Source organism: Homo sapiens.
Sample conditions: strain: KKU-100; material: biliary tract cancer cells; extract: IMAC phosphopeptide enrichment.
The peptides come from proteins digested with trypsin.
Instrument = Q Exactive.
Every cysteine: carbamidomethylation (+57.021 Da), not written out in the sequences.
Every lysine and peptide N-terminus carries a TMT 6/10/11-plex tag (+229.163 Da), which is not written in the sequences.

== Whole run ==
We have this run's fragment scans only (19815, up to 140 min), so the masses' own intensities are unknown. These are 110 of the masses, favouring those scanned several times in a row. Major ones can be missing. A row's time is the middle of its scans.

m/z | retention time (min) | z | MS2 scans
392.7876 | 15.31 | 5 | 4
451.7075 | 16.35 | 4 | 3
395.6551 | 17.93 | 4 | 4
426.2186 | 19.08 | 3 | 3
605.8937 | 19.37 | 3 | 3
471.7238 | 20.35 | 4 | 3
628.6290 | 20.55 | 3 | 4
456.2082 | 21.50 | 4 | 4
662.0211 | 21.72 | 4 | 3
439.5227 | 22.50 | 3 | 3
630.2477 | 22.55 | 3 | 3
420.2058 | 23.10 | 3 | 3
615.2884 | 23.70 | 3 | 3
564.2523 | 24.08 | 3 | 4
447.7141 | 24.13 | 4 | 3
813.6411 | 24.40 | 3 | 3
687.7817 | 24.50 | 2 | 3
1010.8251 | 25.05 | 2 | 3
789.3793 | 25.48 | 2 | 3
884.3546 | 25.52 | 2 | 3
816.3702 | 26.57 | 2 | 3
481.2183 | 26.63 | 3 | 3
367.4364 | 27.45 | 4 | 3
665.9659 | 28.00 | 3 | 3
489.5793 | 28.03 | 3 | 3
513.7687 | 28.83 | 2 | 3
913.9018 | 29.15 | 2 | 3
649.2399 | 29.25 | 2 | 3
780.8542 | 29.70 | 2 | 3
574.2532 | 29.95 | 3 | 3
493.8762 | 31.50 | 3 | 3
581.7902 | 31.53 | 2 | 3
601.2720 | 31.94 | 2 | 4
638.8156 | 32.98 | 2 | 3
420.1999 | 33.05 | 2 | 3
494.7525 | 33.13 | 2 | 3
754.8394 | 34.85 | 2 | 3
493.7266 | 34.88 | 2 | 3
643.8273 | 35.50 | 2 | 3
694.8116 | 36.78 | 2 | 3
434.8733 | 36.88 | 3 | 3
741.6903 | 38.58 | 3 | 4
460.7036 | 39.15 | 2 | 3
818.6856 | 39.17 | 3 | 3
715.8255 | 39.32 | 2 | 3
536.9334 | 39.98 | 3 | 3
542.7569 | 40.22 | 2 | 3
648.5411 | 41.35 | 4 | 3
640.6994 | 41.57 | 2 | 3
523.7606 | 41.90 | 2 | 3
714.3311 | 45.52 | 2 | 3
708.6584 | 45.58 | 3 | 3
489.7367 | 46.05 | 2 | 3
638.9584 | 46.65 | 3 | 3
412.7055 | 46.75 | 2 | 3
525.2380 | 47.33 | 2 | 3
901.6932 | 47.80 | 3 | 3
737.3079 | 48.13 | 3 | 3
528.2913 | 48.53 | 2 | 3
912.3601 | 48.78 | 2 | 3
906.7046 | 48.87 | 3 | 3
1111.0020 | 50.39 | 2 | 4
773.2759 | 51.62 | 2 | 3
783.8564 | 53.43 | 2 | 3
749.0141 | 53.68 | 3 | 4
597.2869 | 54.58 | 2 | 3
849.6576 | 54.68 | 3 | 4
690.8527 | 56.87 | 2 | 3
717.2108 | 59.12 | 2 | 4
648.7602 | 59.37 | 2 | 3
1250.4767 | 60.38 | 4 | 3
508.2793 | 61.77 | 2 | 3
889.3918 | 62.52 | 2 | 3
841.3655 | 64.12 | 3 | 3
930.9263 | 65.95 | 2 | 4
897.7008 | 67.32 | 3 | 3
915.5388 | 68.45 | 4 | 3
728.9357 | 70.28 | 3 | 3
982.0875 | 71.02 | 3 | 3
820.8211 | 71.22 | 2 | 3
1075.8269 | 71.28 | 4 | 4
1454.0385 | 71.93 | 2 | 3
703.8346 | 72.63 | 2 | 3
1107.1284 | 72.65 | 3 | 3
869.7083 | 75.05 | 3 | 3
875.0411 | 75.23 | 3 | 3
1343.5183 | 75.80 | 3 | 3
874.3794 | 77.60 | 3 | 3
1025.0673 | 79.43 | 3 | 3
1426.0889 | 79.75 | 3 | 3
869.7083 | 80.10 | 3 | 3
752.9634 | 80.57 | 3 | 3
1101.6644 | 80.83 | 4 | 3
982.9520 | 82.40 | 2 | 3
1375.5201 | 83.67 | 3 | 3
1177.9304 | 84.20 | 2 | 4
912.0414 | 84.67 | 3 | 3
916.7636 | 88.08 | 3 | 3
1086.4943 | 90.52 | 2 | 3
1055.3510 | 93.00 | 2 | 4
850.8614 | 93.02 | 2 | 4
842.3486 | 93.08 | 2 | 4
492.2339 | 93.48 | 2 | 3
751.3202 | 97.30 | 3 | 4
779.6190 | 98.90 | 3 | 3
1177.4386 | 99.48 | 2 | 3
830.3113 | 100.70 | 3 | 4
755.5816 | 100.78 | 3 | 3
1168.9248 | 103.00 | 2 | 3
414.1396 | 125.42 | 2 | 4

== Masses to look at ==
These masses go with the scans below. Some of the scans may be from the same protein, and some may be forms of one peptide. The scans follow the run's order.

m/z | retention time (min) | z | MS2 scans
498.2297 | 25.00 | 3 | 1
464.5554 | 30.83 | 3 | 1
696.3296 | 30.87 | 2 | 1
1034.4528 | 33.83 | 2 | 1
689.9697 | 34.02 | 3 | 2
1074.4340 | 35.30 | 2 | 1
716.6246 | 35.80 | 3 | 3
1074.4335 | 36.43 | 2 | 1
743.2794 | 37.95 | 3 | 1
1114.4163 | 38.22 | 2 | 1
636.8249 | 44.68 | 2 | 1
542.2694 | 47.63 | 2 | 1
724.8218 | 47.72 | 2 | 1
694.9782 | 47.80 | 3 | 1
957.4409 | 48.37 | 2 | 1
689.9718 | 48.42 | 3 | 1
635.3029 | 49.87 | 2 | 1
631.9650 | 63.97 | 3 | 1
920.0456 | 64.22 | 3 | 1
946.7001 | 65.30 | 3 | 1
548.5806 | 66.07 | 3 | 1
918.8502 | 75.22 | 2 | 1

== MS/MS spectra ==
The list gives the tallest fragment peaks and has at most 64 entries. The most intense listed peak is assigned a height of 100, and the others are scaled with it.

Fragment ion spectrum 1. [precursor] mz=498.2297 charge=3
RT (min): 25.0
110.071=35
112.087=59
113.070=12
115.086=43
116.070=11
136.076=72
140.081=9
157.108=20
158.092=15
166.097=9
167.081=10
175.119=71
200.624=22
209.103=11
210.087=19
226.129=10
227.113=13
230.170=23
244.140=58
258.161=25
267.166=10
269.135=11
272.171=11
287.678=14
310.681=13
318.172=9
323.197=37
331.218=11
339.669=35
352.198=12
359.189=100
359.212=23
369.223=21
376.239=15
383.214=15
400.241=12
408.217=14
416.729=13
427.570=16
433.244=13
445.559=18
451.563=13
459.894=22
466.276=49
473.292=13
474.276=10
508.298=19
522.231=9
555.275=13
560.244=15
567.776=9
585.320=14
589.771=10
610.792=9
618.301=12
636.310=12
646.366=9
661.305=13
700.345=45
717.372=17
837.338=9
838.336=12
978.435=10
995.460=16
Possible sequences:
#1 ERSDYDRS[+79.9663]R | 99%
Identified fragments:
110.071=35 none
112.087=59 immonium R-17
113.070=12 none
115.086=43 none
116.070=11 none
136.076=72 immonium Y
140.081=9 none
157.108=20 y1-18
158.092=15 y1-17
166.097=9 none
167.081=10 none
175.119=71 y1
200.624=22 y3-98(2+)
209.103=11 none
210.087=19 none
226.129=10 none
227.113=13 none
230.170=23 cleaved tag
244.140=58 y2-98
258.161=25 b2(2+)
267.166=10 none
269.135=11 none
272.171=11 none
287.678=14 none
310.681=13 none
318.172=9 none
323.197=37 none
331.218=11 a1
339.669=35 y5-98(2+)
352.198=12 none
359.189=100 b4(2+)
359.212=23 b1
369.223=21 none
376.239=15 none
383.214=15 none
400.241=12 y3-98
408.217=14 none
416.729=13 none
427.570=16 none
433.244=13 none
445.559=18 none
451.563=13 none
459.894=22 none
466.276=49 none
473.292=13 none
474.276=10 none
508.298=19 none
522.231=9 int(RSDY)
555.275=13 none
560.244=15 none
567.776=9 b7-17(2+)
585.320=14 b3-17
589.771=10 none
610.792=9 b8-98(2+)
618.301=12 none
636.310=12 none
646.366=9 none
661.305=13 none
700.345=45 b4-17
717.372=17 b4
837.338=9 none
838.336=12 none
978.435=10 b6-17
995.460=16 b6

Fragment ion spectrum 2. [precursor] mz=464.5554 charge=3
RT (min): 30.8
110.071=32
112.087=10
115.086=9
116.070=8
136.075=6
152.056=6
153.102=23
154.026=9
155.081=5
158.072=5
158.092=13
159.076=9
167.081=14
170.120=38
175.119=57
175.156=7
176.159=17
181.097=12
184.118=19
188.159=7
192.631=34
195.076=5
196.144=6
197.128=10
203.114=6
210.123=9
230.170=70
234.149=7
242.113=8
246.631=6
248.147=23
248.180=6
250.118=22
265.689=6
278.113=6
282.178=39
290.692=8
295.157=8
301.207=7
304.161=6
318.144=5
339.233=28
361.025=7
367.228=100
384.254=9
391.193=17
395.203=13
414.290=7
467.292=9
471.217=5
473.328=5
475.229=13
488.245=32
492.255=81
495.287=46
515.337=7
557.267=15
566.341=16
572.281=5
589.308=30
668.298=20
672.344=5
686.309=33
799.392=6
Possible sequences:
#1 HQIES[+79.9663]PSER | 99%
Identified fragments:
110.071=32 immonium H
112.087=10 immonium R-17
115.086=9 none
116.070=8 none
136.075=6 none
152.056=6 none
153.102=23 none
154.026=9 none
155.081=5 none
158.072=5 none
158.092=13 y1-17
159.076=9 none
167.081=14 none
170.120=38 none
175.119=57 y1
175.156=7 none
176.159=17 none
181.097=12 none
184.118=19 b1(2+)
188.159=7 none
192.631=34 none
195.076=5 none
196.144=6 none
197.128=10 none
203.114=6 none
210.123=9 none
230.170=70 cleaved tag
234.149=7 none
242.113=8 none
246.631=6 none
248.147=23 b2(2+)
248.180=6 none
250.118=22 none
265.689=6 none
278.113=6 none
282.178=39 none
290.692=8 none
295.157=8 none
301.207=7 none
304.161=6 y2
318.144=5 none
339.233=28 a1
361.025=7 none
367.228=100 b1
384.254=9 none
391.193=17 y3
395.203=13 none
414.290=7 none
467.292=9 a2
471.217=5 y4-17
473.328=5 none
475.229=13 none
488.245=32 y4
492.255=81 none
495.287=46 b2
515.337=7 none
557.267=15 y5-98
566.341=16 none
572.281=5 none
589.308=30 none
668.298=20 none
672.344=5 none
686.309=33 y6-98
799.392=6 y7-98

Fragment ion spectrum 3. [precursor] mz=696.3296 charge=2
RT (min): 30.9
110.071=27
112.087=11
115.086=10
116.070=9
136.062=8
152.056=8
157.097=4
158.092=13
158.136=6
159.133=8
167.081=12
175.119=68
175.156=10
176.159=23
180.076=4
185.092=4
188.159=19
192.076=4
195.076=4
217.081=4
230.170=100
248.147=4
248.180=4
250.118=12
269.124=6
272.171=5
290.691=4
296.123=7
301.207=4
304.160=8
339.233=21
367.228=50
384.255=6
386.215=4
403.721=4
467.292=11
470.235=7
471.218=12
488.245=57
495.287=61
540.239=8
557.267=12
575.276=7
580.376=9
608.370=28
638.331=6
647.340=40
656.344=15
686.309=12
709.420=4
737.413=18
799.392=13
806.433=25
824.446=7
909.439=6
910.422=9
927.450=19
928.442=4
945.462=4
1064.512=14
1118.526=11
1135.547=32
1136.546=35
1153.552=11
The same neutral mass as scan 2, at another charge and at about the same time. Recurring here: scan 2's b1, b2, y1, y2 and y4.
Possible sequences:
#1 HQIES[+79.9663]PSER | 99%
Identified fragments:
110.071=27 immonium H
112.087=11 immonium R-17
115.086=10 none
116.070=9 none
136.062=8 none
152.056=8 none
157.097=4 int(PS-28)
158.092=13 y1-17
158.136=6 none
159.133=8 none
167.081=12 int(PS-18)
175.119=68 y1
175.156=10 none
176.159=23 none
180.076=4 none
185.092=4 int(PS)
188.159=19 none
192.076=4 none
195.076=4 none
217.081=4 int(SE)
230.170=100 cleaved tag
248.147=4 none
248.180=4 none
250.118=12 none
269.124=6 none
272.171=5 none
290.691=4 none
296.123=7 none
301.207=4 none
304.160=8 y2
339.233=21 a1
367.228=50 b1
384.255=6 none
386.215=4 none
403.721=4 b5-98(2+)
467.292=11 a2
470.235=7 y4-18
471.218=12 y4-17
488.245=57 y4
495.287=61 b2
540.239=8 none
557.267=12 y5-98
575.276=7 none
580.376=9 a3
608.370=28 b3
638.331=6 none
647.340=40 precursor-98(2+)
656.344=15 none
686.309=12 y6-98
709.420=4 a4
737.413=18 b4
799.392=13 y7-98
806.433=25 b5-98
824.446=7 none
909.439=6 none
910.422=9 none
927.450=19 y8-98
928.442=4 none
945.462=4 none
1064.512=14 none
1118.526=11 none
1135.547=32 none
1136.546=35 none
1153.552=11 none

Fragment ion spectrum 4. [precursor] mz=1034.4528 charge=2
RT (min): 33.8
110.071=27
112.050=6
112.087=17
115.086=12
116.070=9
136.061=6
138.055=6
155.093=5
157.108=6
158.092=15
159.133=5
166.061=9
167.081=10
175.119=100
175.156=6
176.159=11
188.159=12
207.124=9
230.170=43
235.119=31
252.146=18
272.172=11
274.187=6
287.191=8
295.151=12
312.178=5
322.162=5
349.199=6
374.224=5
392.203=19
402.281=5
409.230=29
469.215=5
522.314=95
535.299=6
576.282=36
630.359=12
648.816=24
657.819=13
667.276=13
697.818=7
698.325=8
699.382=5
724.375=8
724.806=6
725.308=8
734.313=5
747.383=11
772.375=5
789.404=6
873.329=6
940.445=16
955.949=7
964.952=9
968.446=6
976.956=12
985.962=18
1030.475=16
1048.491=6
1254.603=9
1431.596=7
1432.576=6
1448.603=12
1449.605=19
Possible sequences:
#1 GSSDGRGS[+79.9663]DSESDLPHR | 95%
#2 GSSDGRGSDS[+79.9663]ESDLPHR | 5%
Same sequence; the site is what is uncertain.
Identified fragments under the best match:
110.071=27 immonium H
112.050=6 none
112.087=17 immonium R-17
115.086=12 none
116.070=9 none
136.061=6 none
138.055=6 none
155.093=5 none
157.108=6 y1-18
158.092=15 y1-17
159.133=5 none
166.061=9 none
167.081=10 none
175.119=100 y1
175.156=6 none
176.159=11 none
188.159=12 none
207.124=9 int(PH-28)
230.170=43 cleaved tag
235.119=31 int(PH)
252.146=18 none
272.172=11 none
274.187=6 none
287.191=8 b1
295.151=12 y2-17
312.178=5 y2
322.162=5 none
349.199=6 none
374.224=5 b2
392.203=19 y3-17
402.281=5 none
409.230=29 y3
469.215=5 none
522.314=95 y4
535.299=6 none
576.282=36 b4
630.359=12 none
648.816=24 none
657.819=13 none
667.276=13 none
697.818=7 y13-98(2+)
698.325=8 y13-98(2+)+i
699.382=5 none
724.375=8 y6
724.806=6 b13-98(2+)
725.308=8 b13-98(2+)+i
734.313=5 none
747.383=11 none
772.375=5 b6-17
789.404=6 b6
873.329=6 none
940.445=16 y8
955.949=7 none
964.952=9 none
968.446=6 none
976.956=12 none
985.962=18 none
1030.475=16 b9-98
1048.491=6 none
1254.603=9 none
1431.596=7 none
1432.576=6 none
1448.603=12 b13-98
1449.605=19 b13-98+i

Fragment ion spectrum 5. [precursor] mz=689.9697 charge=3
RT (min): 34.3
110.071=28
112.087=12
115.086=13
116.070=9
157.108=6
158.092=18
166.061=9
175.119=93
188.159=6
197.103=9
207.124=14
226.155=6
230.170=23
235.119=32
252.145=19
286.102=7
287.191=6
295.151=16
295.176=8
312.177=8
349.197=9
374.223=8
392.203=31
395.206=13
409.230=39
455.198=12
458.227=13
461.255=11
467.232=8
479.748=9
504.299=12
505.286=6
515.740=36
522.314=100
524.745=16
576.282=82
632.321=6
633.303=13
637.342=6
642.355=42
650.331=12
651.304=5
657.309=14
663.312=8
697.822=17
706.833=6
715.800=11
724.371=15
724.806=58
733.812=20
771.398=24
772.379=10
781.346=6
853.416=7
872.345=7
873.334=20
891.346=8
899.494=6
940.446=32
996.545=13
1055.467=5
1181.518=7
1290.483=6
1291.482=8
The same neutral mass as scan 4, at another charge and at about the same time. The peaks in common include that scan's b2, b4, y1, y2, y3, y4, y6 and y8.
Possible sequences:
#1 GSSDGRGS[+79.9663]DSESDLPHR | 99%
Identified fragments:
110.071=28 immonium H
112.087=12 immonium R-17
115.086=13 none
116.070=9 none
157.108=6 y1-18
158.092=18 y1-17
166.061=9 none
175.119=93 y1
188.159=6 none
197.103=9 none
207.124=14 int(PH-28)
226.155=6 none
230.170=23 cleaved tag
235.119=32 int(PH)
252.145=19 none
286.102=7 none
287.191=6 b1
295.151=16 y2-17
295.176=8 none
312.177=8 y2
349.197=9 none
374.223=8 b2
392.203=31 y3-17
395.206=13 b6(2+)
409.230=39 y3
455.198=12 none
458.227=13 b8-98(2+)
461.255=11 b3
467.232=8 none
479.748=9 none
504.299=12 none
505.286=6 y4-17
515.740=36 b9-98(2+)
522.314=100 y4
524.745=16 none
576.282=82 b4
632.321=6 none
633.303=13 b5
637.342=6 y5
642.355=42 none
650.331=12 none
651.304=5 none
657.309=14 precursor-98(3+)
663.312=8 none
697.822=17 y13-98(2+)
706.833=6 none
715.800=11 none
724.371=15 y6
724.806=58 b13-98(2+)
733.812=20 none
771.398=24 b6-18
772.379=10 b6-17
781.346=6 b14-98(2+)
853.416=7 y7
872.345=7 none
873.334=20 none
891.346=8 none
899.494=6 none
940.446=32 y8
996.545=13 none
1055.467=5 y9
1181.518=7 y11-98
1290.483=6 none
1291.482=8 none

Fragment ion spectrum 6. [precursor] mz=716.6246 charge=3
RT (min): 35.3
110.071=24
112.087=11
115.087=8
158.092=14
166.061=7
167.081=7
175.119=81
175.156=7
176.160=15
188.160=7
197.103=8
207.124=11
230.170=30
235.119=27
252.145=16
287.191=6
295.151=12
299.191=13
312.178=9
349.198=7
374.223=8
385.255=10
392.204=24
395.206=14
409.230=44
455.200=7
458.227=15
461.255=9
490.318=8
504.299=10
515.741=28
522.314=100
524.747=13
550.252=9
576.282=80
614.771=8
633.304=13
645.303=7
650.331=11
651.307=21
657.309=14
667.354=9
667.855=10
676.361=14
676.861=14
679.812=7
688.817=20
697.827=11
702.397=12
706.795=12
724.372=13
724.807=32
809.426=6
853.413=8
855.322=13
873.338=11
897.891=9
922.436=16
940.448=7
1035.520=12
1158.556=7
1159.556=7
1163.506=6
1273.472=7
Relative to scan 4, this peptide measures about 79.96 Da heavier. Recurring here: that scan's b1, b2, b4, y1, y2, y3, y4 and y6.
Possible sequences:
#1 GSSDGRGS[+79.9663]DS[+79.9663]ESDLPHR | 99%
Identified fragments:
110.071=24 immonium H
112.087=11 immonium R-17
115.087=8 none
158.092=14 y1-17
166.061=7 none
167.081=7 none
175.119=81 y1
175.156=7 none
176.160=15 none
188.160=7 none
197.103=8 none
207.124=11 int(PH-28)
230.170=30 cleaved tag
235.119=27 int(PH)
252.145=16 none
287.191=6 b1
295.151=12 y2-17
299.191=13 none
312.178=9 y2
349.198=7 none
374.223=8 b2
385.255=10 none
392.204=24 y3-17
395.206=14 b6(2+)
409.230=44 y3
455.200=7 none
458.227=15 b8-98(2+)
461.255=9 b3
490.318=8 none
504.299=10 none
515.741=28 b9-98(2+)
522.314=100 y4
524.747=13 none
550.252=9 none
576.282=80 b4
614.771=8 none
633.304=13 b5
645.303=7 none
650.331=11 none
651.307=21 none
657.309=14 none
667.354=9 none
667.855=10 none
676.361=14 none
676.861=14 none
679.812=7 none
688.817=20 none
697.827=11 none
702.397=12 none
706.795=12 none
724.372=13 y6
724.807=32 none
809.426=6 none
853.413=8 y7
855.322=13 none
873.338=11 none
897.891=9 none
922.436=16 y8-98
940.448=7 none
1035.520=12 none
1158.556=7 none
1159.556=7 none
1163.506=6 none
1273.472=7 none

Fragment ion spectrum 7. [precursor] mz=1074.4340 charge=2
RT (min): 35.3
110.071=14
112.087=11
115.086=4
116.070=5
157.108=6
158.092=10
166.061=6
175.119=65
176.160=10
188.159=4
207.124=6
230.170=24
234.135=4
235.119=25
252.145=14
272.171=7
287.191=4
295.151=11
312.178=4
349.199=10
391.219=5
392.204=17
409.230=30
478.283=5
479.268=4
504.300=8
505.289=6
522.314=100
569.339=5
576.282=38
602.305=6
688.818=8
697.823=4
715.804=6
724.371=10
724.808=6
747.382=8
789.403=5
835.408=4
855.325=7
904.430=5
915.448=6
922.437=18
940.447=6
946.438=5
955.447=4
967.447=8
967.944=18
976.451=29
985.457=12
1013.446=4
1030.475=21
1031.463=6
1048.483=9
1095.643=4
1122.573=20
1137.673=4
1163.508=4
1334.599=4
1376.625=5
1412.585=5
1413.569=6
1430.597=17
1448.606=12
The same neutral mass as scan 6, in a different charge state and at about the same time. Shared peaks include that scan's b1, b4, y1, y2, y3, y4 and y6.
Possible sequences:
#1 GSSDGRGS[+79.9663]DS[+79.9663]ESDLPHR | 60%
#2 GSSDGRGSDS[+79.9663]ES[+79.9663]DLPHR | 20%
#3 GSSDGRGS[+79.9663]DSES[+79.9663]DLPHR | 15%
Same sequence; the site is what is uncertain.
Identified fragments under the best match:
110.071=14 immonium H
112.087=11 immonium R-17
115.086=4 none
116.070=5 none
157.108=6 y1-18
158.092=10 y1-17
166.061=6 none
175.119=65 y1
176.160=10 none
188.159=4 none
207.124=6 int(PH-28)
230.170=24 cleaved tag
234.135=4 none
235.119=25 int(PH)
252.145=14 none
272.171=7 none
287.191=4 b1
295.151=11 y2-17
312.178=4 y2
349.199=10 none
391.219=5 y3-18
392.204=17 y3-17
409.230=30 y3
478.283=5 none
479.268=4 none
504.300=8 y4-18
505.289=6 y4-17
522.314=100 y4
569.339=5 none
576.282=38 b4
602.305=6 none
688.818=8 none
697.823=4 none
715.804=6 none
724.371=10 y6
724.808=6 none
747.382=8 none
789.403=5 b6
835.408=4 y7-18
855.325=7 none
904.430=5 none
915.448=6 b8-98
922.437=18 y8-98
940.447=6 none
946.438=5 none
955.447=4 none
967.447=8 none
967.944=18 none
976.451=29 none
985.457=12 none
1013.446=4 none
1030.475=21 b9-98
1031.463=6 none
1048.483=9 none
1095.643=4 none
1122.573=20 none
1137.673=4 none
1163.508=4 none
1334.599=4 none
1376.625=5 none
1412.585=5 none
1413.569=6 none
1430.597=17 none
1448.606=12 none

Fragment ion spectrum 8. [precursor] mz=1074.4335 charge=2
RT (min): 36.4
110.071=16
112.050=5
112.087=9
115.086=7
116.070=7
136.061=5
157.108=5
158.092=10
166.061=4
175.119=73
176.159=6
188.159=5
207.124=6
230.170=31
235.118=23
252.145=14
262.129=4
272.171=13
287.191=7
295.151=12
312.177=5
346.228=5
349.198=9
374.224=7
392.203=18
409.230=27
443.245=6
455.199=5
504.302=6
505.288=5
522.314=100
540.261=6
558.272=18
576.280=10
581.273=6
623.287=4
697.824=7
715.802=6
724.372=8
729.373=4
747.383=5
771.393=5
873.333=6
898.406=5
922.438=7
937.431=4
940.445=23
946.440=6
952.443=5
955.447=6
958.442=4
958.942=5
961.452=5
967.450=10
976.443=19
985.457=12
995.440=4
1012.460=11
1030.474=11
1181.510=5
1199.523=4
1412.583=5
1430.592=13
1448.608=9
Same neutral mass as scan 6, at another charge. A modification may sit on another residue here, which would move the fragments between the two sites. The peaks in common include that scan's b1, b2, y1, y2, y3, y4 and y6.
Possible sequences:
#1 GSS[+79.9663]DGRGSDS[+79.9663]ESDLPHR | 55%
#2 GSS[+79.9663]DGRGS[+79.9663]DSESDLPHR | 30%
#3 GSS[+79.9663]DGRGSDSES[+79.9663]DLPHR | 5%
Same sequence; the site is what is uncertain.
Identified fragments under the best match:
110.071=16 immonium H
112.050=5 none
112.087=9 immonium R-17
115.086=7 none
116.070=7 none
136.061=5 none
157.108=5 y1-18
158.092=10 y1-17
166.061=4 none
175.119=73 y1
176.159=6 none
188.159=5 none
207.124=6 int(PH-28)
230.170=31 cleaved tag
235.118=23 int(PH)
252.145=14 none
262.129=4 none
272.171=13 none
287.191=7 b1
295.151=12 y2-17
312.177=5 y2
346.228=5 a2
349.198=9 none
374.224=7 b2
392.203=18 y3-17
409.230=27 y3
443.245=6 b3-98
455.199=5 none
504.302=6 y4-18
505.288=5 y4-17
522.314=100 y4
540.261=6 none
558.272=18 b4-98
576.280=10 none
581.273=6 none
623.287=4 none
697.824=7 y13-98(2+)
715.802=6 none
724.372=8 y6
729.373=4 none
747.383=5 none
771.393=5 b6-98
873.333=6 none
898.406=5 none
922.438=7 y8-98
937.431=4 none
940.445=23 none
946.440=6 none
952.443=5 none
955.447=6 none
958.442=4 none
958.942=5 none
961.452=5 none
967.450=10 none
976.443=19 none
985.457=12 none
995.440=4 none
1012.460=11 none
1030.474=11 b9-98
1181.510=5 y11-98
1199.523=4 none
1412.583=5 none
1430.592=13 none
1448.608=9 none

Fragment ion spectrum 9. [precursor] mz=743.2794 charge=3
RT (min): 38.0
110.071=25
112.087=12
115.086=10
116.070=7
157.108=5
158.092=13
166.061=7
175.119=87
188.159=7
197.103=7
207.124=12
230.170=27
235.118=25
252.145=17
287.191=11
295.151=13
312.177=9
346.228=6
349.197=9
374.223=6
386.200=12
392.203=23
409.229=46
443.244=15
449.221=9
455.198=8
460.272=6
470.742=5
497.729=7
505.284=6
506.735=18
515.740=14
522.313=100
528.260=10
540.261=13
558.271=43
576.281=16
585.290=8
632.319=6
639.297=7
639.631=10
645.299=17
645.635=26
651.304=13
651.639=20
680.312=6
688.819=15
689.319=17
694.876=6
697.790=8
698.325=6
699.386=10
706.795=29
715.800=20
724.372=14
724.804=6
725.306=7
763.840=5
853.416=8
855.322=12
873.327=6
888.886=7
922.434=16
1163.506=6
Possible sequences: no peptide assigned

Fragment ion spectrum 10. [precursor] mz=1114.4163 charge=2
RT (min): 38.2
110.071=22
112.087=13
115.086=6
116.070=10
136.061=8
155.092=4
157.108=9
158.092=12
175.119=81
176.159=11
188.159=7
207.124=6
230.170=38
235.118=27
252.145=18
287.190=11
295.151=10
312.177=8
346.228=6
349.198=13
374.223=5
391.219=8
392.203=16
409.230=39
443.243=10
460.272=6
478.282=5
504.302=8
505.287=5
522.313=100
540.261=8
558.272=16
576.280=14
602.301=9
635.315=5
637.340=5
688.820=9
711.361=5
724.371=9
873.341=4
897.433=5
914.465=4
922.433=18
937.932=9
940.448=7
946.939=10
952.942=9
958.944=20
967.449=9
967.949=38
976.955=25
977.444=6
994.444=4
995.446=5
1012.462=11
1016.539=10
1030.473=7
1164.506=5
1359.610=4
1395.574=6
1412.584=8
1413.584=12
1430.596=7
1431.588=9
Possible sequences:
#1 GSSDGRGS[+79.9663]DS[+79.9663]ES[+79.9663]DLPHR | 50%
#2 GSS[+79.9663]DGRGS[+79.9663]DS[+79.9663]ESDLPHR | 20%
#3 GSS[+79.9663]DGRGS[+79.9663]DSES[+79.9663]DLPHR | 5%
#4 another sequence or form | 25%
Same sequence; the site is what is uncertain.
Identified fragments under the best match:
110.071=22 immonium H
112.087=13 immonium R-17
115.086=6 none
116.070=10 none
136.061=8 none
155.092=4 none
157.108=9 y1-18
158.092=12 y1-17
175.119=81 y1
176.159=11 none
188.159=7 none
207.124=6 int(PH-28)
230.170=38 cleaved tag
235.118=27 int(PH)
252.145=18 none
287.190=11 b1
295.151=10 y2-17
312.177=8 y2
346.228=6 a2
349.198=13 none
374.223=5 b2
391.219=8 y3-18
392.203=16 y3-17
409.230=39 y3
443.243=10 b3-18
460.272=6 none
478.282=5 none
504.302=8 y4-18
505.287=5 y4-17
522.313=100 y4
540.261=8 none
558.272=16 b4-18
576.280=14 b4
602.301=9 none
635.315=5 none
637.340=5 y5
688.820=9 none
711.361=5 none
724.371=9 none
873.341=4 none
897.433=5 none
914.465=4 none
922.433=18 none
937.932=9 none
940.448=7 none
946.939=10 none
952.942=9 none
958.944=20 none
967.449=9 none
967.949=38 none
976.955=25 none
977.444=6 none
994.444=4 none
995.446=5 none
1012.462=11 none
1016.539=10 none
1030.473=7 b9-98
1164.506=5 none
1359.610=4 none
1395.574=6 none
1412.584=8 none
1413.584=12 none
1430.596=7 none
1431.588=9 none

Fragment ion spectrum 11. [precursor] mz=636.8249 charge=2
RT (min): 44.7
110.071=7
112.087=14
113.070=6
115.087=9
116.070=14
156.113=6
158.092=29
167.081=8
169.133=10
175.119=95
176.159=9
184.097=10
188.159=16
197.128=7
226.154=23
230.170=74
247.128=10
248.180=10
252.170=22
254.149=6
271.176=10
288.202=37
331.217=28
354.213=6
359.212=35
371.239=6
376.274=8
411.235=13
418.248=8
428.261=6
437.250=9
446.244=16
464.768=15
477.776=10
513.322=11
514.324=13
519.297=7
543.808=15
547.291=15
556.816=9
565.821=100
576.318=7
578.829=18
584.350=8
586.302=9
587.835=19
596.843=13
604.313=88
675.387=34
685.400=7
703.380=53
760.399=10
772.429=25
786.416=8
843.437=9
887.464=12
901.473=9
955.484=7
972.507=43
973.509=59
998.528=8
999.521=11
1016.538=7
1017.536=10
Possible sequences:
#1 ESTGVTT[+79.9663]LR | 95%
Identified fragments:
110.071=7 none
112.087=14 immonium R-17
113.070=6 none
115.087=9 none
116.070=14 none
156.113=6 none
158.092=29 y1-17
167.081=8 none
169.133=10 none
175.119=95 y1
176.159=9 none
184.097=10 none
188.159=16 none
197.128=7 none
226.154=23 none
230.170=74 cleaved tag
247.128=10 none
248.180=10 none
252.170=22 none
254.149=6 none
271.176=10 y2-17
288.202=37 y2
331.217=28 a1
354.213=6 none
359.212=35 b1
371.239=6 y3-98
376.274=8 none
411.235=13 none
418.248=8 a2
428.261=6 none
437.250=9 none
446.244=16 b2
464.768=15 none
477.776=10 none
513.322=11 none
514.324=13 none
519.297=7 a3
543.808=15 none
547.291=15 b3
556.816=9 none
565.821=100 none
576.318=7 a4
578.829=18 none
584.350=8 none
586.302=9 b4-18
587.835=19 precursor-98(2+)
596.843=13 none
604.313=88 b4
675.387=34 a5
685.400=7 none
703.380=53 b5
760.399=10 none
772.429=25 none
786.416=8 b6-18
843.437=9 none
887.464=12 b7-98
901.473=9 none
955.484=7 none
972.507=43 none
973.509=59 none
998.528=8 none
999.521=11 none
1016.538=7 none
1017.536=10 none

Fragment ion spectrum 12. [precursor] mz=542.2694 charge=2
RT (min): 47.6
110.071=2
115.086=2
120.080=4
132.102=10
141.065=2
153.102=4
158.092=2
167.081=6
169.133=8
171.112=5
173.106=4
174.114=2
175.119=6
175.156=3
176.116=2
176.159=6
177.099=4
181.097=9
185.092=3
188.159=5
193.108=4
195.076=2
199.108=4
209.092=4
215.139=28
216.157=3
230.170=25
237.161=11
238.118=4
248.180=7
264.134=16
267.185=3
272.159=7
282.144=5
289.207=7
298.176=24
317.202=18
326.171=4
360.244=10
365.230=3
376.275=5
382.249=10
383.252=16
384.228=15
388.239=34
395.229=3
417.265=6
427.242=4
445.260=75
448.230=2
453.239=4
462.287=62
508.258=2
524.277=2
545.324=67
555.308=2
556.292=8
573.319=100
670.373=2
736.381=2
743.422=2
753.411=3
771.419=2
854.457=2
Possible sequences:
#1 SAGQPTT[+79.9663]L | 95%
Identified fragments:
110.071=2 none
115.086=2 none
120.080=4 none
132.102=10 y1
141.065=2 none
153.102=4 none
158.092=2 none
167.081=6 none
169.133=8 none
171.112=5 int(PT-28)
173.106=4 none
174.114=2 none
175.119=6 none
175.156=3 none
176.116=2 none
176.159=6 none
177.099=4 none
181.097=9 int(PT-18)
185.092=3 none
188.159=5 none
193.108=4 none
195.076=2 none
199.108=4 int(PT)
209.092=4 none
215.139=28 y2-98
216.157=3 none
230.170=25 cleaved tag
237.161=11 none
238.118=4 none
248.180=7 none
264.134=16 none
267.185=3 none
272.159=7 none
282.144=5 none
289.207=7 a1
298.176=24 none
317.202=18 b1
326.171=4 none
360.244=10 a2
365.230=3 none
376.275=5 none
382.249=10 none
383.252=16 none
384.228=15 none
388.239=34 b2
395.229=3 none
417.265=6 a3
427.242=4 none
445.260=75 b3
448.230=2 none
453.239=4 none
462.287=62 none
508.258=2 none
524.277=2 none
545.324=67 a4
555.308=2 b4-18
556.292=8 b4-17
573.319=100 b4
670.373=2 b5
736.381=2 none
743.422=2 a6
753.411=3 b6-18
771.419=2 b6
854.457=2 b7-98

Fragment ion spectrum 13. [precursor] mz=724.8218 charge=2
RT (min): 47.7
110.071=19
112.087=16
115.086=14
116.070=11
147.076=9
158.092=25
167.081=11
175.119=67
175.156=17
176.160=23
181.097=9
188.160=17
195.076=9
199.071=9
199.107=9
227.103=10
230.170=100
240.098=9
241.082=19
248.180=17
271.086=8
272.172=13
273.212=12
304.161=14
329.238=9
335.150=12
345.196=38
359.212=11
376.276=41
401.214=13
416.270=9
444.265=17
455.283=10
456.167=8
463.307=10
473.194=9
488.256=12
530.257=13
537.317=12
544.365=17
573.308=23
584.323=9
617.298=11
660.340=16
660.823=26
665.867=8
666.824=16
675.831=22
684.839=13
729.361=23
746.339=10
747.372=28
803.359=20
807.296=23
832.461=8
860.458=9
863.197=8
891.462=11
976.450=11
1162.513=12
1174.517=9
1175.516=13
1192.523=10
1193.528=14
Possible sequences:
#1 DVESSLSS[+79.9663]CR | 60%
#2 DVESSLS[+79.9663]SCR | 35%
Same sequence; the site is what is uncertain.
Identified fragments under the best match:
110.071=19 none
112.087=16 immonium R-17
115.086=14 none
116.070=11 none
147.076=9 none
158.092=25 y1-17
167.081=11 none
175.119=67 y1
175.156=17 none
176.160=23 none
181.097=9 none
188.160=17 none
195.076=9 none
199.071=9 none
199.107=9 none
227.103=10 none
230.170=100 cleaved tag
240.098=9 none
241.082=19 none
248.180=17 none
271.086=8 none
272.172=13 none
273.212=12 none
304.161=14 none
329.238=9 none
335.150=12 y2
345.196=38 b1
359.212=11 none
376.276=41 none
401.214=13 none
416.270=9 a2
444.265=17 b2
455.283=10 none
456.167=8 none
463.307=10 none
473.194=9 none
488.256=12 none
530.257=13 none
537.317=12 none
544.365=17 none
573.308=23 b3
584.323=9 none
617.298=11 none
660.340=16 b4
660.823=26 none
665.867=8 none
666.824=16 none
675.831=22 precursor-98(2+)
684.839=13 none
729.361=23 b5-18
746.339=10 none
747.372=28 b5
803.359=20 none
807.296=23 none
832.461=8 a6
860.458=9 b6
863.197=8 none
891.462=11 none
976.450=11 none
1162.513=12 none
1174.517=9 none
1175.516=13 none
1192.523=10 none
1193.528=14 none

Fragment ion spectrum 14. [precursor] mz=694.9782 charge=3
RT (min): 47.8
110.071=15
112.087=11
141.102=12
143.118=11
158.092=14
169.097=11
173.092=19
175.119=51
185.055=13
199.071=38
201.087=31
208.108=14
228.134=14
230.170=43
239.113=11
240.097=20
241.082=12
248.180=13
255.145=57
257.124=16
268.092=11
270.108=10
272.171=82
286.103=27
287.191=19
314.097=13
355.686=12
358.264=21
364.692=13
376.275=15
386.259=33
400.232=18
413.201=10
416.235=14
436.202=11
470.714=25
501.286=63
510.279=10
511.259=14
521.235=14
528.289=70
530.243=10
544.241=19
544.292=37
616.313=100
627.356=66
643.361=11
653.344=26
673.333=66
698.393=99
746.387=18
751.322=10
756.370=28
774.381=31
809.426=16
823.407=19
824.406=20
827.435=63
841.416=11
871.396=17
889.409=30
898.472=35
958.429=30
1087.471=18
Possible sequences:
#1 GVDDGTDS[+79.9663]EAEAVQQPR | 98%
Identified fragments:
110.071=15 none
112.087=11 immonium R-17
141.102=12 none
143.118=11 none
158.092=14 y1-17
169.097=11 none
173.092=19 int(EA-28)
175.119=51 y1
185.055=13 none
199.071=38 none
201.087=31 int(EA)
208.108=14 none
228.134=14 int(VQ)
230.170=43 cleaved tag
239.113=11 none
240.097=20 none
241.082=12 none
248.180=13 none
255.145=57 y2-17
257.124=16 int(QQ)
268.092=11 none
270.108=10 none
272.171=82 y2
286.103=27 none
287.191=19 b1
314.097=13 none
355.686=12 none
358.264=21 a2
364.692=13 none
376.275=15 none
386.259=33 b2
400.232=18 y3
413.201=10 none
416.235=14 none
436.202=11 none
470.714=25 none
501.286=63 b3
510.279=10 y4-18
511.259=14 y4-17
521.235=14 none
528.289=70 y4
530.243=10 none
544.241=19 none
544.292=37 none
616.313=100 b4
627.356=66 y5
643.361=11 none
653.344=26 none
673.333=66 b5
698.393=99 y6
746.387=18 a6
751.322=10 none
756.370=28 b6-18
774.381=31 b6
809.426=16 y7-18
823.407=19 none
824.406=20 none
827.435=63 y7
841.416=11 none
871.396=17 b7-18
889.409=30 b7
898.472=35 y8
958.429=30 b8-98
1087.471=18 b9-98

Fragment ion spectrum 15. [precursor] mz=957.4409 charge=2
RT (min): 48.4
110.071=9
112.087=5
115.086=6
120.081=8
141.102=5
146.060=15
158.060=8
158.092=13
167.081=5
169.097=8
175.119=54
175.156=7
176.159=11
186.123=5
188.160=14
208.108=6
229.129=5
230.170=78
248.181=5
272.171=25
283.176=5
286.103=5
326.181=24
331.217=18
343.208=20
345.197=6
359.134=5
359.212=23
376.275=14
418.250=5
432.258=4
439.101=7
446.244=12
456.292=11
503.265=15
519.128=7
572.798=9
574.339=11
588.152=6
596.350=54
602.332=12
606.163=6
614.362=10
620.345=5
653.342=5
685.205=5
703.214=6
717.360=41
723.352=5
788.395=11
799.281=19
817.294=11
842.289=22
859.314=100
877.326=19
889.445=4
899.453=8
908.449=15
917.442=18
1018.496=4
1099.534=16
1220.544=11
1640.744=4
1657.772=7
Possible sequences:
#1 ESGVDAETSDGT[+79.9663]LPAR | 90%
#2 ESGVDAETS[+79.9663]DGTLPAR | 10%
Same sequence; the site is what is uncertain.
Identified fragments under the best match:
110.071=9 none
112.087=5 immonium R-17
115.086=6 none
120.081=8 none
141.102=5 int(PA-28)
146.060=15 none
158.060=8 none
158.092=13 y1-17
167.081=5 none
169.097=8 int(PA)
175.119=54 y1
175.156=7 none
176.159=11 none
186.123=5 none
188.160=14 none
208.108=6 none
229.129=5 y2-17
230.170=78 cleaved tag
248.181=5 none
272.171=25 none
283.176=5 none
286.103=5 none
326.181=24 y3-17
331.217=18 a1
343.208=20 y3
345.197=6 none
359.134=5 none
359.212=23 b1
376.275=14 none
418.250=5 a2
432.258=4 none
439.101=7 none
446.244=12 b2
456.292=11 y4
503.265=15 b3
519.128=7 none
572.798=9 none
574.339=11 a4
588.152=6 none
596.350=54 y6-98
602.332=12 b4
606.163=6 none
614.362=10 none
620.345=5 none
653.342=5 none
685.205=5 none
703.214=6 none
717.360=41 b5
723.352=5 none
788.395=11 b6
799.281=19 none
817.294=11 none
842.289=22 none
859.314=100 none
877.326=19 none
889.445=4 a7
899.453=8 y9-98
908.449=15 precursor-98(2+)
917.442=18 b7
1018.496=4 b8
1099.534=16 y11-98
1220.544=11 b10
1640.744=4 none
1657.772=7 none

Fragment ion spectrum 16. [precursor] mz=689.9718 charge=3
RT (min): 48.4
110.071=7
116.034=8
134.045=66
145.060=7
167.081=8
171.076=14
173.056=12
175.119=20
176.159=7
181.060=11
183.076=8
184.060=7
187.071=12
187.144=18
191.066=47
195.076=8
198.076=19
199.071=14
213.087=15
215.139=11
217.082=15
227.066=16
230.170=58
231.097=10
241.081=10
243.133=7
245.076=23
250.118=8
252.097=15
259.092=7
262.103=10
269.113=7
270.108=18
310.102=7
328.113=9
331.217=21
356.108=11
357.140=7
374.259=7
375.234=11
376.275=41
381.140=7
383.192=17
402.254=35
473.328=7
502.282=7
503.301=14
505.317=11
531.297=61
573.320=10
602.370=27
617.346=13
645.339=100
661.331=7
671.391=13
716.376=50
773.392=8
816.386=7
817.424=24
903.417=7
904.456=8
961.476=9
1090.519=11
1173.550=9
Possible sequences: unassigned
Some peaks fit a peptide that may have been co-isolated: TAENATSGETLEENEAGD/3 at m/z 689.64, with 134.045 y1; 191.066 y2; 262.103 y3; 402.254 b2; 531.297 b3; 645.339 b4; 716.376 b5; 817.424 b6; 904.456 b7; 961.476 b8; 1090.519 b9

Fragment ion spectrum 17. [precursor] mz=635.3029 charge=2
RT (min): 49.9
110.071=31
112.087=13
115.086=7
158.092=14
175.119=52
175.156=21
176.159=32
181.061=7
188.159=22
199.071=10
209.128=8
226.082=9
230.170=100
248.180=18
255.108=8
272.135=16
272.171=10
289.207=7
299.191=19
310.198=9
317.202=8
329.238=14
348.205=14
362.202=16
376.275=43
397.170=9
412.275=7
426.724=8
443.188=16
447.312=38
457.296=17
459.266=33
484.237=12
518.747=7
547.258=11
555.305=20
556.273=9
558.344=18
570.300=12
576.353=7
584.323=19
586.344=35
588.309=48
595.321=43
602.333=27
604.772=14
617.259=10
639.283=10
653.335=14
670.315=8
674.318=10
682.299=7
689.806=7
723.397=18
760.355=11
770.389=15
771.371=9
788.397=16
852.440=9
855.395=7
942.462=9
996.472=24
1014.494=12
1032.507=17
Possible sequences:
#1 S[+79.9663]LGDEGLNR | 99%
Identified fragments:
110.071=31 none
112.087=13 immonium R-17
115.086=7 none
158.092=14 y1-17
175.119=52 y1
175.156=21 none
176.159=32 none
181.061=7 none
188.159=22 none
199.071=10 none
209.128=8 none
226.082=9 none
230.170=100 cleaved tag
248.180=18 none
255.108=8 none
272.135=16 y2-17
272.171=10 none
289.207=7 none
299.191=19 none
310.198=9 none
317.202=8 none
329.238=14 none
348.205=14 none
362.202=16 none
376.275=43 none
397.170=9 b1
412.275=7 b2-98
426.724=8 none
443.188=16 none
447.312=38 none
457.296=17 none
459.266=33 y4
484.237=12 none
518.747=7 none
547.258=11 none
555.305=20 none
556.273=9 none
558.344=18 none
570.300=12 y5-18
576.353=7 none
584.323=19 b4-98
586.344=35 none
588.309=48 y5
595.321=43 none
602.333=27 none
604.772=14 none
617.259=10 none
639.283=10 none
653.335=14 none
670.315=8 none
674.318=10 none
682.299=7 b4
689.806=7 none
723.397=18 none
760.355=11 y7
770.389=15 b6-98
771.371=9 none
788.397=16 none
852.440=9 none
855.395=7 none
942.462=9 none
996.472=24 none
1014.494=12 none
1032.507=17 none

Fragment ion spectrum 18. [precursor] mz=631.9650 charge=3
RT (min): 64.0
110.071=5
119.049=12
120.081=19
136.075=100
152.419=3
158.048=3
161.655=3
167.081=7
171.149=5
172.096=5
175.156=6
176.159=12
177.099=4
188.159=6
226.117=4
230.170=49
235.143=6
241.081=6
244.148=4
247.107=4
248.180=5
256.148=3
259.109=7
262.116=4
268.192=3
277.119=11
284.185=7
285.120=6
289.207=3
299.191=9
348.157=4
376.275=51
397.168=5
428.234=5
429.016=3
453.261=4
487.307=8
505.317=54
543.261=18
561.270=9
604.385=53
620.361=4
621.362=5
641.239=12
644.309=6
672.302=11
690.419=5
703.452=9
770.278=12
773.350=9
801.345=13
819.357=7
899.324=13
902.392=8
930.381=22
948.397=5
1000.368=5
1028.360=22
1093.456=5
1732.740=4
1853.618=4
Possible sequences:
#1 S[+79.9663]EDEEEYVVEK | 99%
Identified fragments:
110.071=5 none
119.049=12 none
120.081=19 none
136.075=100 immonium Y
152.419=3 none
158.048=3 none
161.655=3 none
167.081=7 none
171.149=5 none
172.096=5 none
175.156=6 none
176.159=12 none
177.099=4 none
188.159=6 none
226.117=4 none
230.170=49 cleaved tag
235.143=6 none
241.081=6 none
244.148=4 none
247.107=4 none
248.180=5 none
256.148=3 none
259.109=7 none
262.116=4 none
268.192=3 none
277.119=11 none
284.185=7 none
285.120=6 none
289.207=3 none
299.191=9 none
348.157=4 none
376.275=51 y1
397.168=5 b1
428.234=5 b2-98
429.016=3 none
453.261=4 none
487.307=8 y2-18
505.317=54 y2
543.261=18 b3-98
561.270=9 none
604.385=53 y3
620.361=4 none
621.362=5 none
641.239=12 b3
644.309=6 none
672.302=11 b4-98
690.419=5 none
703.452=9 y4
770.278=12 b4
773.350=9 none
801.345=13 b5-98
819.357=7 none
899.324=13 b5
902.392=8 none
930.381=22 b6-98
948.397=5 none
1000.368=5 a6
1028.360=22 b6
1093.456=5 b7-98
1732.740=4 none
1853.618=4 none

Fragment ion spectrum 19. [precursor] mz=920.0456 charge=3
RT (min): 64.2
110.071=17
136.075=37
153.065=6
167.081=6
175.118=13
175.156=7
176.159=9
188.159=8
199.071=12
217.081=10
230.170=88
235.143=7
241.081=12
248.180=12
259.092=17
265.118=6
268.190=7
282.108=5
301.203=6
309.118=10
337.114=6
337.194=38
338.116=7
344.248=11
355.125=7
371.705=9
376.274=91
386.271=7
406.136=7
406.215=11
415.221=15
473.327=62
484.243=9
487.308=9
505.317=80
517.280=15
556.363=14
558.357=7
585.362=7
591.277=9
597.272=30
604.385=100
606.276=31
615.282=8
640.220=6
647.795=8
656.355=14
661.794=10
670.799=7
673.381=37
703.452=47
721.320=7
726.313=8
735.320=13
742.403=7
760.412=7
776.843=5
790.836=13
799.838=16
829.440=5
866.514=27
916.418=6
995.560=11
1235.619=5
Compared with scan 18, this peptide measures about 864.24 Da heavier. Recurring here: scan 18's y1, y2, y3 and y4.
Possible sequences:
#1 RTADSS[+79.9663]S[+79.9663]S[+79.9663]EDEEEYVVEK | 80%
#2 RTADS[+79.9663]SS[+79.9663]S[+79.9663]EDEEEYVVEK | 15%
Same sequence; the site is what is uncertain.
Identified fragments under the best match:
110.071=17 none
136.075=37 immonium Y
153.065=6 none
167.081=6 none
175.118=13 none
175.156=7 none
176.159=9 none
188.159=8 none
199.071=12 none
217.081=10 none
230.170=88 cleaved tag
235.143=7 none
241.081=12 int(EE-18)
248.180=12 none
259.092=17 int(EE)
265.118=6 none
268.190=7 none
282.108=5 none
301.203=6 none
309.118=10 none
337.114=6 none
337.194=38 b4(2+)
338.116=7 none
344.248=11 none
355.125=7 none
371.705=9 b5-18(2+)
376.274=91 y1
386.271=7 b1
406.136=7 none
406.215=11 none
415.221=15 b6-98(2+)
473.327=62 none
484.243=9 none
487.308=9 y2-18
505.317=80 y2
517.280=15 none
556.363=14 none
558.357=7 b3
585.362=7 none
591.277=9 none
597.272=30 none
604.385=100 y3
606.276=31 none
615.282=8 none
640.220=6 none
647.795=8 none
656.355=14 b4-17
661.794=10 none
670.799=7 none
673.381=37 b4
703.452=47 y4
721.320=7 none
726.313=8 none
735.320=13 none
742.403=7 b5-18
760.412=7 b5
776.843=5 none
790.836=13 none
799.838=16 none
829.440=5 b6-98
866.514=27 y5
916.418=6 none
995.560=11 y6
1235.619=5 none

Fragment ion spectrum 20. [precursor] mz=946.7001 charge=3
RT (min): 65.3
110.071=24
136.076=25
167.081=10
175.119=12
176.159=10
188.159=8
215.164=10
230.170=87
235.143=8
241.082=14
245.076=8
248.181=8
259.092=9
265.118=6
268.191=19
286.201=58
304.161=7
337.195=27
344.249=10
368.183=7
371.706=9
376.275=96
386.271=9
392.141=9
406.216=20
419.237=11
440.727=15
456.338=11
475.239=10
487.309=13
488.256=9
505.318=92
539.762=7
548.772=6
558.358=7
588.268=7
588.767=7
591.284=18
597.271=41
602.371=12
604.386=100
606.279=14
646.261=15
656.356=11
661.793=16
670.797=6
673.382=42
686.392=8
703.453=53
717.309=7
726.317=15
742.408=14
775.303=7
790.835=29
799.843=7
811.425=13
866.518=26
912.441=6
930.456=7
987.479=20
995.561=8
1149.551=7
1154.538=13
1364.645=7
Relative to scan 18, the neutral mass is about 944.21 Da heavier. Shared peaks include that scan's y1, y2, y3 and y4.
Possible sequences:
#1 RTADS[+79.9663]S[+79.9663]S[+79.9663]S[+79.9663]EDEEEYVVEK | 98%
Identified fragments:
110.071=24 none
136.076=25 immonium Y
167.081=10 none
175.119=12 none
176.159=10 none
188.159=8 none
215.164=10 none
230.170=87 cleaved tag
235.143=8 none
241.082=14 int(EE-18)
245.076=8 int(ED)
248.181=8 none
259.092=9 int(EE)
265.118=6 none
268.191=19 none
286.201=58 none
304.161=7 none
337.195=27 b4(2+)
344.249=10 none
368.183=7 none
371.706=9 b5-98(2+)
376.275=96 y1
386.271=9 b1
392.141=9 none
406.216=20 none
419.237=11 none
440.727=15 none
456.338=11 none
475.239=10 none
487.309=13 y2-18
488.256=9 none
505.318=92 y2
539.762=7 none
548.772=6 none
558.358=7 b3
588.268=7 none
588.767=7 none
591.284=18 none
597.271=41 none
602.371=12 none
604.386=100 y3
606.279=14 none
646.261=15 none
656.356=11 b4-17
661.793=16 none
670.797=6 none
673.382=42 b4
686.392=8 none
703.453=53 y4
717.309=7 none
726.317=15 none
742.408=14 b5-98
775.303=7 none
790.835=29 none
799.843=7 none
811.425=13 none
866.518=26 y5
912.441=6 none
930.456=7 none
987.479=20 none
995.561=8 y6
1149.551=7 none
1154.538=13 none
1364.645=7 none

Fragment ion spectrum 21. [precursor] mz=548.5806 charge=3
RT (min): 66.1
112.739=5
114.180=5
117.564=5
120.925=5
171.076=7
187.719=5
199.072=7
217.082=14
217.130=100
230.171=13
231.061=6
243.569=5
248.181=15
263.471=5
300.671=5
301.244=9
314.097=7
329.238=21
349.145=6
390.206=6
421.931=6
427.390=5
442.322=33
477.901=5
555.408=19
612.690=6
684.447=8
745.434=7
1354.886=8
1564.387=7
Possible sequences:
#1 VLIEDT[+79.9663]DDEANT | 85%
#2 another sequence or form | 15%
Identified fragments:
112.739=5 none
114.180=5 none
117.564=5 none
120.925=5 none
171.076=7 none
187.719=5 none
199.072=7 none
217.082=14 y2-17
217.130=100 none
230.171=13 cleaved tag
231.061=6 none
243.569=5 none
248.181=15 none
263.471=5 none
300.671=5 none
301.244=9 a1
314.097=7 none
329.238=21 b1
349.145=6 none
390.206=6 none
421.931=6 none
427.390=5 none
442.322=33 b2
477.901=5 none
555.408=19 b3
612.690=6 none
684.447=8 b4
745.434=7 none
1354.886=8 none
1564.387=7 none

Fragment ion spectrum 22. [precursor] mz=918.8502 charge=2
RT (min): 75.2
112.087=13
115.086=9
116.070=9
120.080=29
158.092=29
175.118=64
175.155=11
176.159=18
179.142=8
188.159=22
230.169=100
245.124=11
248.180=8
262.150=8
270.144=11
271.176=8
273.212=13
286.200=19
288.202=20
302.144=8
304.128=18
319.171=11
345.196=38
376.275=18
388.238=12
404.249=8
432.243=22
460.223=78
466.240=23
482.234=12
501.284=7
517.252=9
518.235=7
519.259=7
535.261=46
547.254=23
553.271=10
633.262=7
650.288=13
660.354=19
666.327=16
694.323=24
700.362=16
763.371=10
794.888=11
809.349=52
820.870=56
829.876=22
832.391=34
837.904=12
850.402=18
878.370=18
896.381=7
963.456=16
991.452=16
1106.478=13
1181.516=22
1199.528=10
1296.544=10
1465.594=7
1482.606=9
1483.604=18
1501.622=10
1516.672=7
Possible sequences:
#1 DDSFDS[+79.9663]LDS[+79.9663]FGSR | 99%
Identified fragments:
112.087=13 immonium R-17
115.086=9 none
116.070=9 none
120.080=29 immonium F
158.092=29 y1-17
175.118=64 y1
175.155=11 none
176.159=18 none
179.142=8 none
188.159=22 none
230.169=100 cleaved tag
245.124=11 y2-17
248.180=8 none
262.150=8 y2
270.144=11 none
271.176=8 none
273.212=13 none
286.200=19 none
288.202=20 none
302.144=8 y3-17
304.128=18 none
319.171=11 y3
345.196=38 b1
376.275=18 none
388.238=12 none
404.249=8 none
432.243=22 none
460.223=78 b2
466.240=23 y4
482.234=12 none
501.284=7 none
517.252=9 none
518.235=7 none
519.259=7 a3
535.261=46 y5-98
547.254=23 b3
553.271=10 none
633.262=7 none
650.288=13 y6-98
660.354=19 none
666.327=16 a4
694.323=24 b4
700.362=16 none
763.371=10 y7-98
794.888=11 none
809.349=52 b5
820.870=56 none
829.876=22 none
832.391=34 none
837.904=12 none
850.402=18 none
878.370=18 b6-98
896.381=7 none
963.456=16 none
991.452=16 b7-98
1106.478=13 b8-98
1181.516=22 none
1199.528=10 none
1296.544=10 none
1465.594=7 none
1482.606=9 none
1483.604=18 none
1501.622=10 none
1516.672=7 none

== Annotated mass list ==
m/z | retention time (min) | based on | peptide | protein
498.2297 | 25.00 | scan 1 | ERSDYDRS[+79.9663]R | SRRT
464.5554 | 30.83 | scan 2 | HQIES[+79.9663]PSER | LIMCH1
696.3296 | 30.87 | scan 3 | HQIES[+79.9663]PSER | LIMCH1
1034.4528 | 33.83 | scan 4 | GSSDGRGS[+79.9663]DSESDLPHR (site uncertain) | LIMCH1
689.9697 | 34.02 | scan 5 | GSSDGRGS[+79.9663]DSESDLPHR | LIMCH1
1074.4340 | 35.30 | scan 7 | GSSDGRGS[+79.9663]DS[+79.9663]ESDLPHR (site uncertain) | LIMCH1
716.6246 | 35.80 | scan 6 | GSSDGRGS[+79.9663]DS[+79.9663]ESDLPHR | LIMCH1
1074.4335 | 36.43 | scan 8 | GSS[+79.9663]DGRGSDS[+79.9663]ESDLPHR (site uncertain) | LIMCH1
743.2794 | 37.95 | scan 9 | unassigned | -
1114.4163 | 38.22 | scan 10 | GSSDGRGS[+79.9663]DS[+79.9663]ES[+79.9663]DLPHR (only a guess) | LIMCH1, if the peptide is right
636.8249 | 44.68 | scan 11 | ESTGVTT[+79.9663]LR | XPR1
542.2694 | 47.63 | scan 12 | SAGQPTT[+79.9663]L | LIMCH1
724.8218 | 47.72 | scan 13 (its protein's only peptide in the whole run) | DVESSLSS[+79.9663]CR (site uncertain) | ABCA1 (rests on one peptide)
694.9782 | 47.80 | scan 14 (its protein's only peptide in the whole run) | GVDDGTDS[+79.9663]EAEAVQQPR | KMT2B (rests on one peptide)
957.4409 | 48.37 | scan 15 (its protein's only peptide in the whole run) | ESGVDAETSDGT[+79.9663]LPAR (site uncertain) | ABCA1 (rests on one peptide)
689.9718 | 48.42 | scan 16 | unassigned | -
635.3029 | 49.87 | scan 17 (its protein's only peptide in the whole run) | S[+79.9663]LGDEGLNR | PLCB3 (rests on one peptide)
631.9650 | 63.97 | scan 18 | S[+79.9663]EDEEEYVVEK | CBX5
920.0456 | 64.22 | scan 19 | RTADSS[+79.9663]S[+79.9663]S[+79.9663]EDEEEYVVEK (site uncertain) | CBX5
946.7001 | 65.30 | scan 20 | RTADS[+79.9663]S[+79.9663]S[+79.9663]S[+79.9663]EDEEEYVVEK | CBX5
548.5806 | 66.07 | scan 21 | VLIEDT[+79.9663]DDEANT | XPR1
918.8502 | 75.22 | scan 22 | DDSFDS[+79.9663]LDS[+79.9663]FGSR | LIMCH1

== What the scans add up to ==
- Scans 2, 3, 4, 5, 6, 7, 8, 12 and 22: 4 peptides of LIM and calponin homology domains-containing protein 1 (LIMCH1, Q9UPQ0). These scans cover residues 199-211, 224-240, 969-977 and 1076-1083 of its 1083 residues. Scan 10 may belong here too.
- Scans 11 and 21: 2 peptides of Solute carrier family 53 member 1 (XPR1, Q9UBH6). These scans cover residues 100-108 and 685-696 of its 696 residues.
- Scans 13 and 15: 2 peptides of Phospholipid-transporting ATPase ABCA1 (ABCA1, O95477). These scans cover residues 1134-1143 and 1254-1269 of its 2261 residues.
- Scans 18, 19 and 20: 2 peptides of Chromobox protein homolog 5 (CBX5, P45973). These scans cover residues 7-24 of its 191 residues.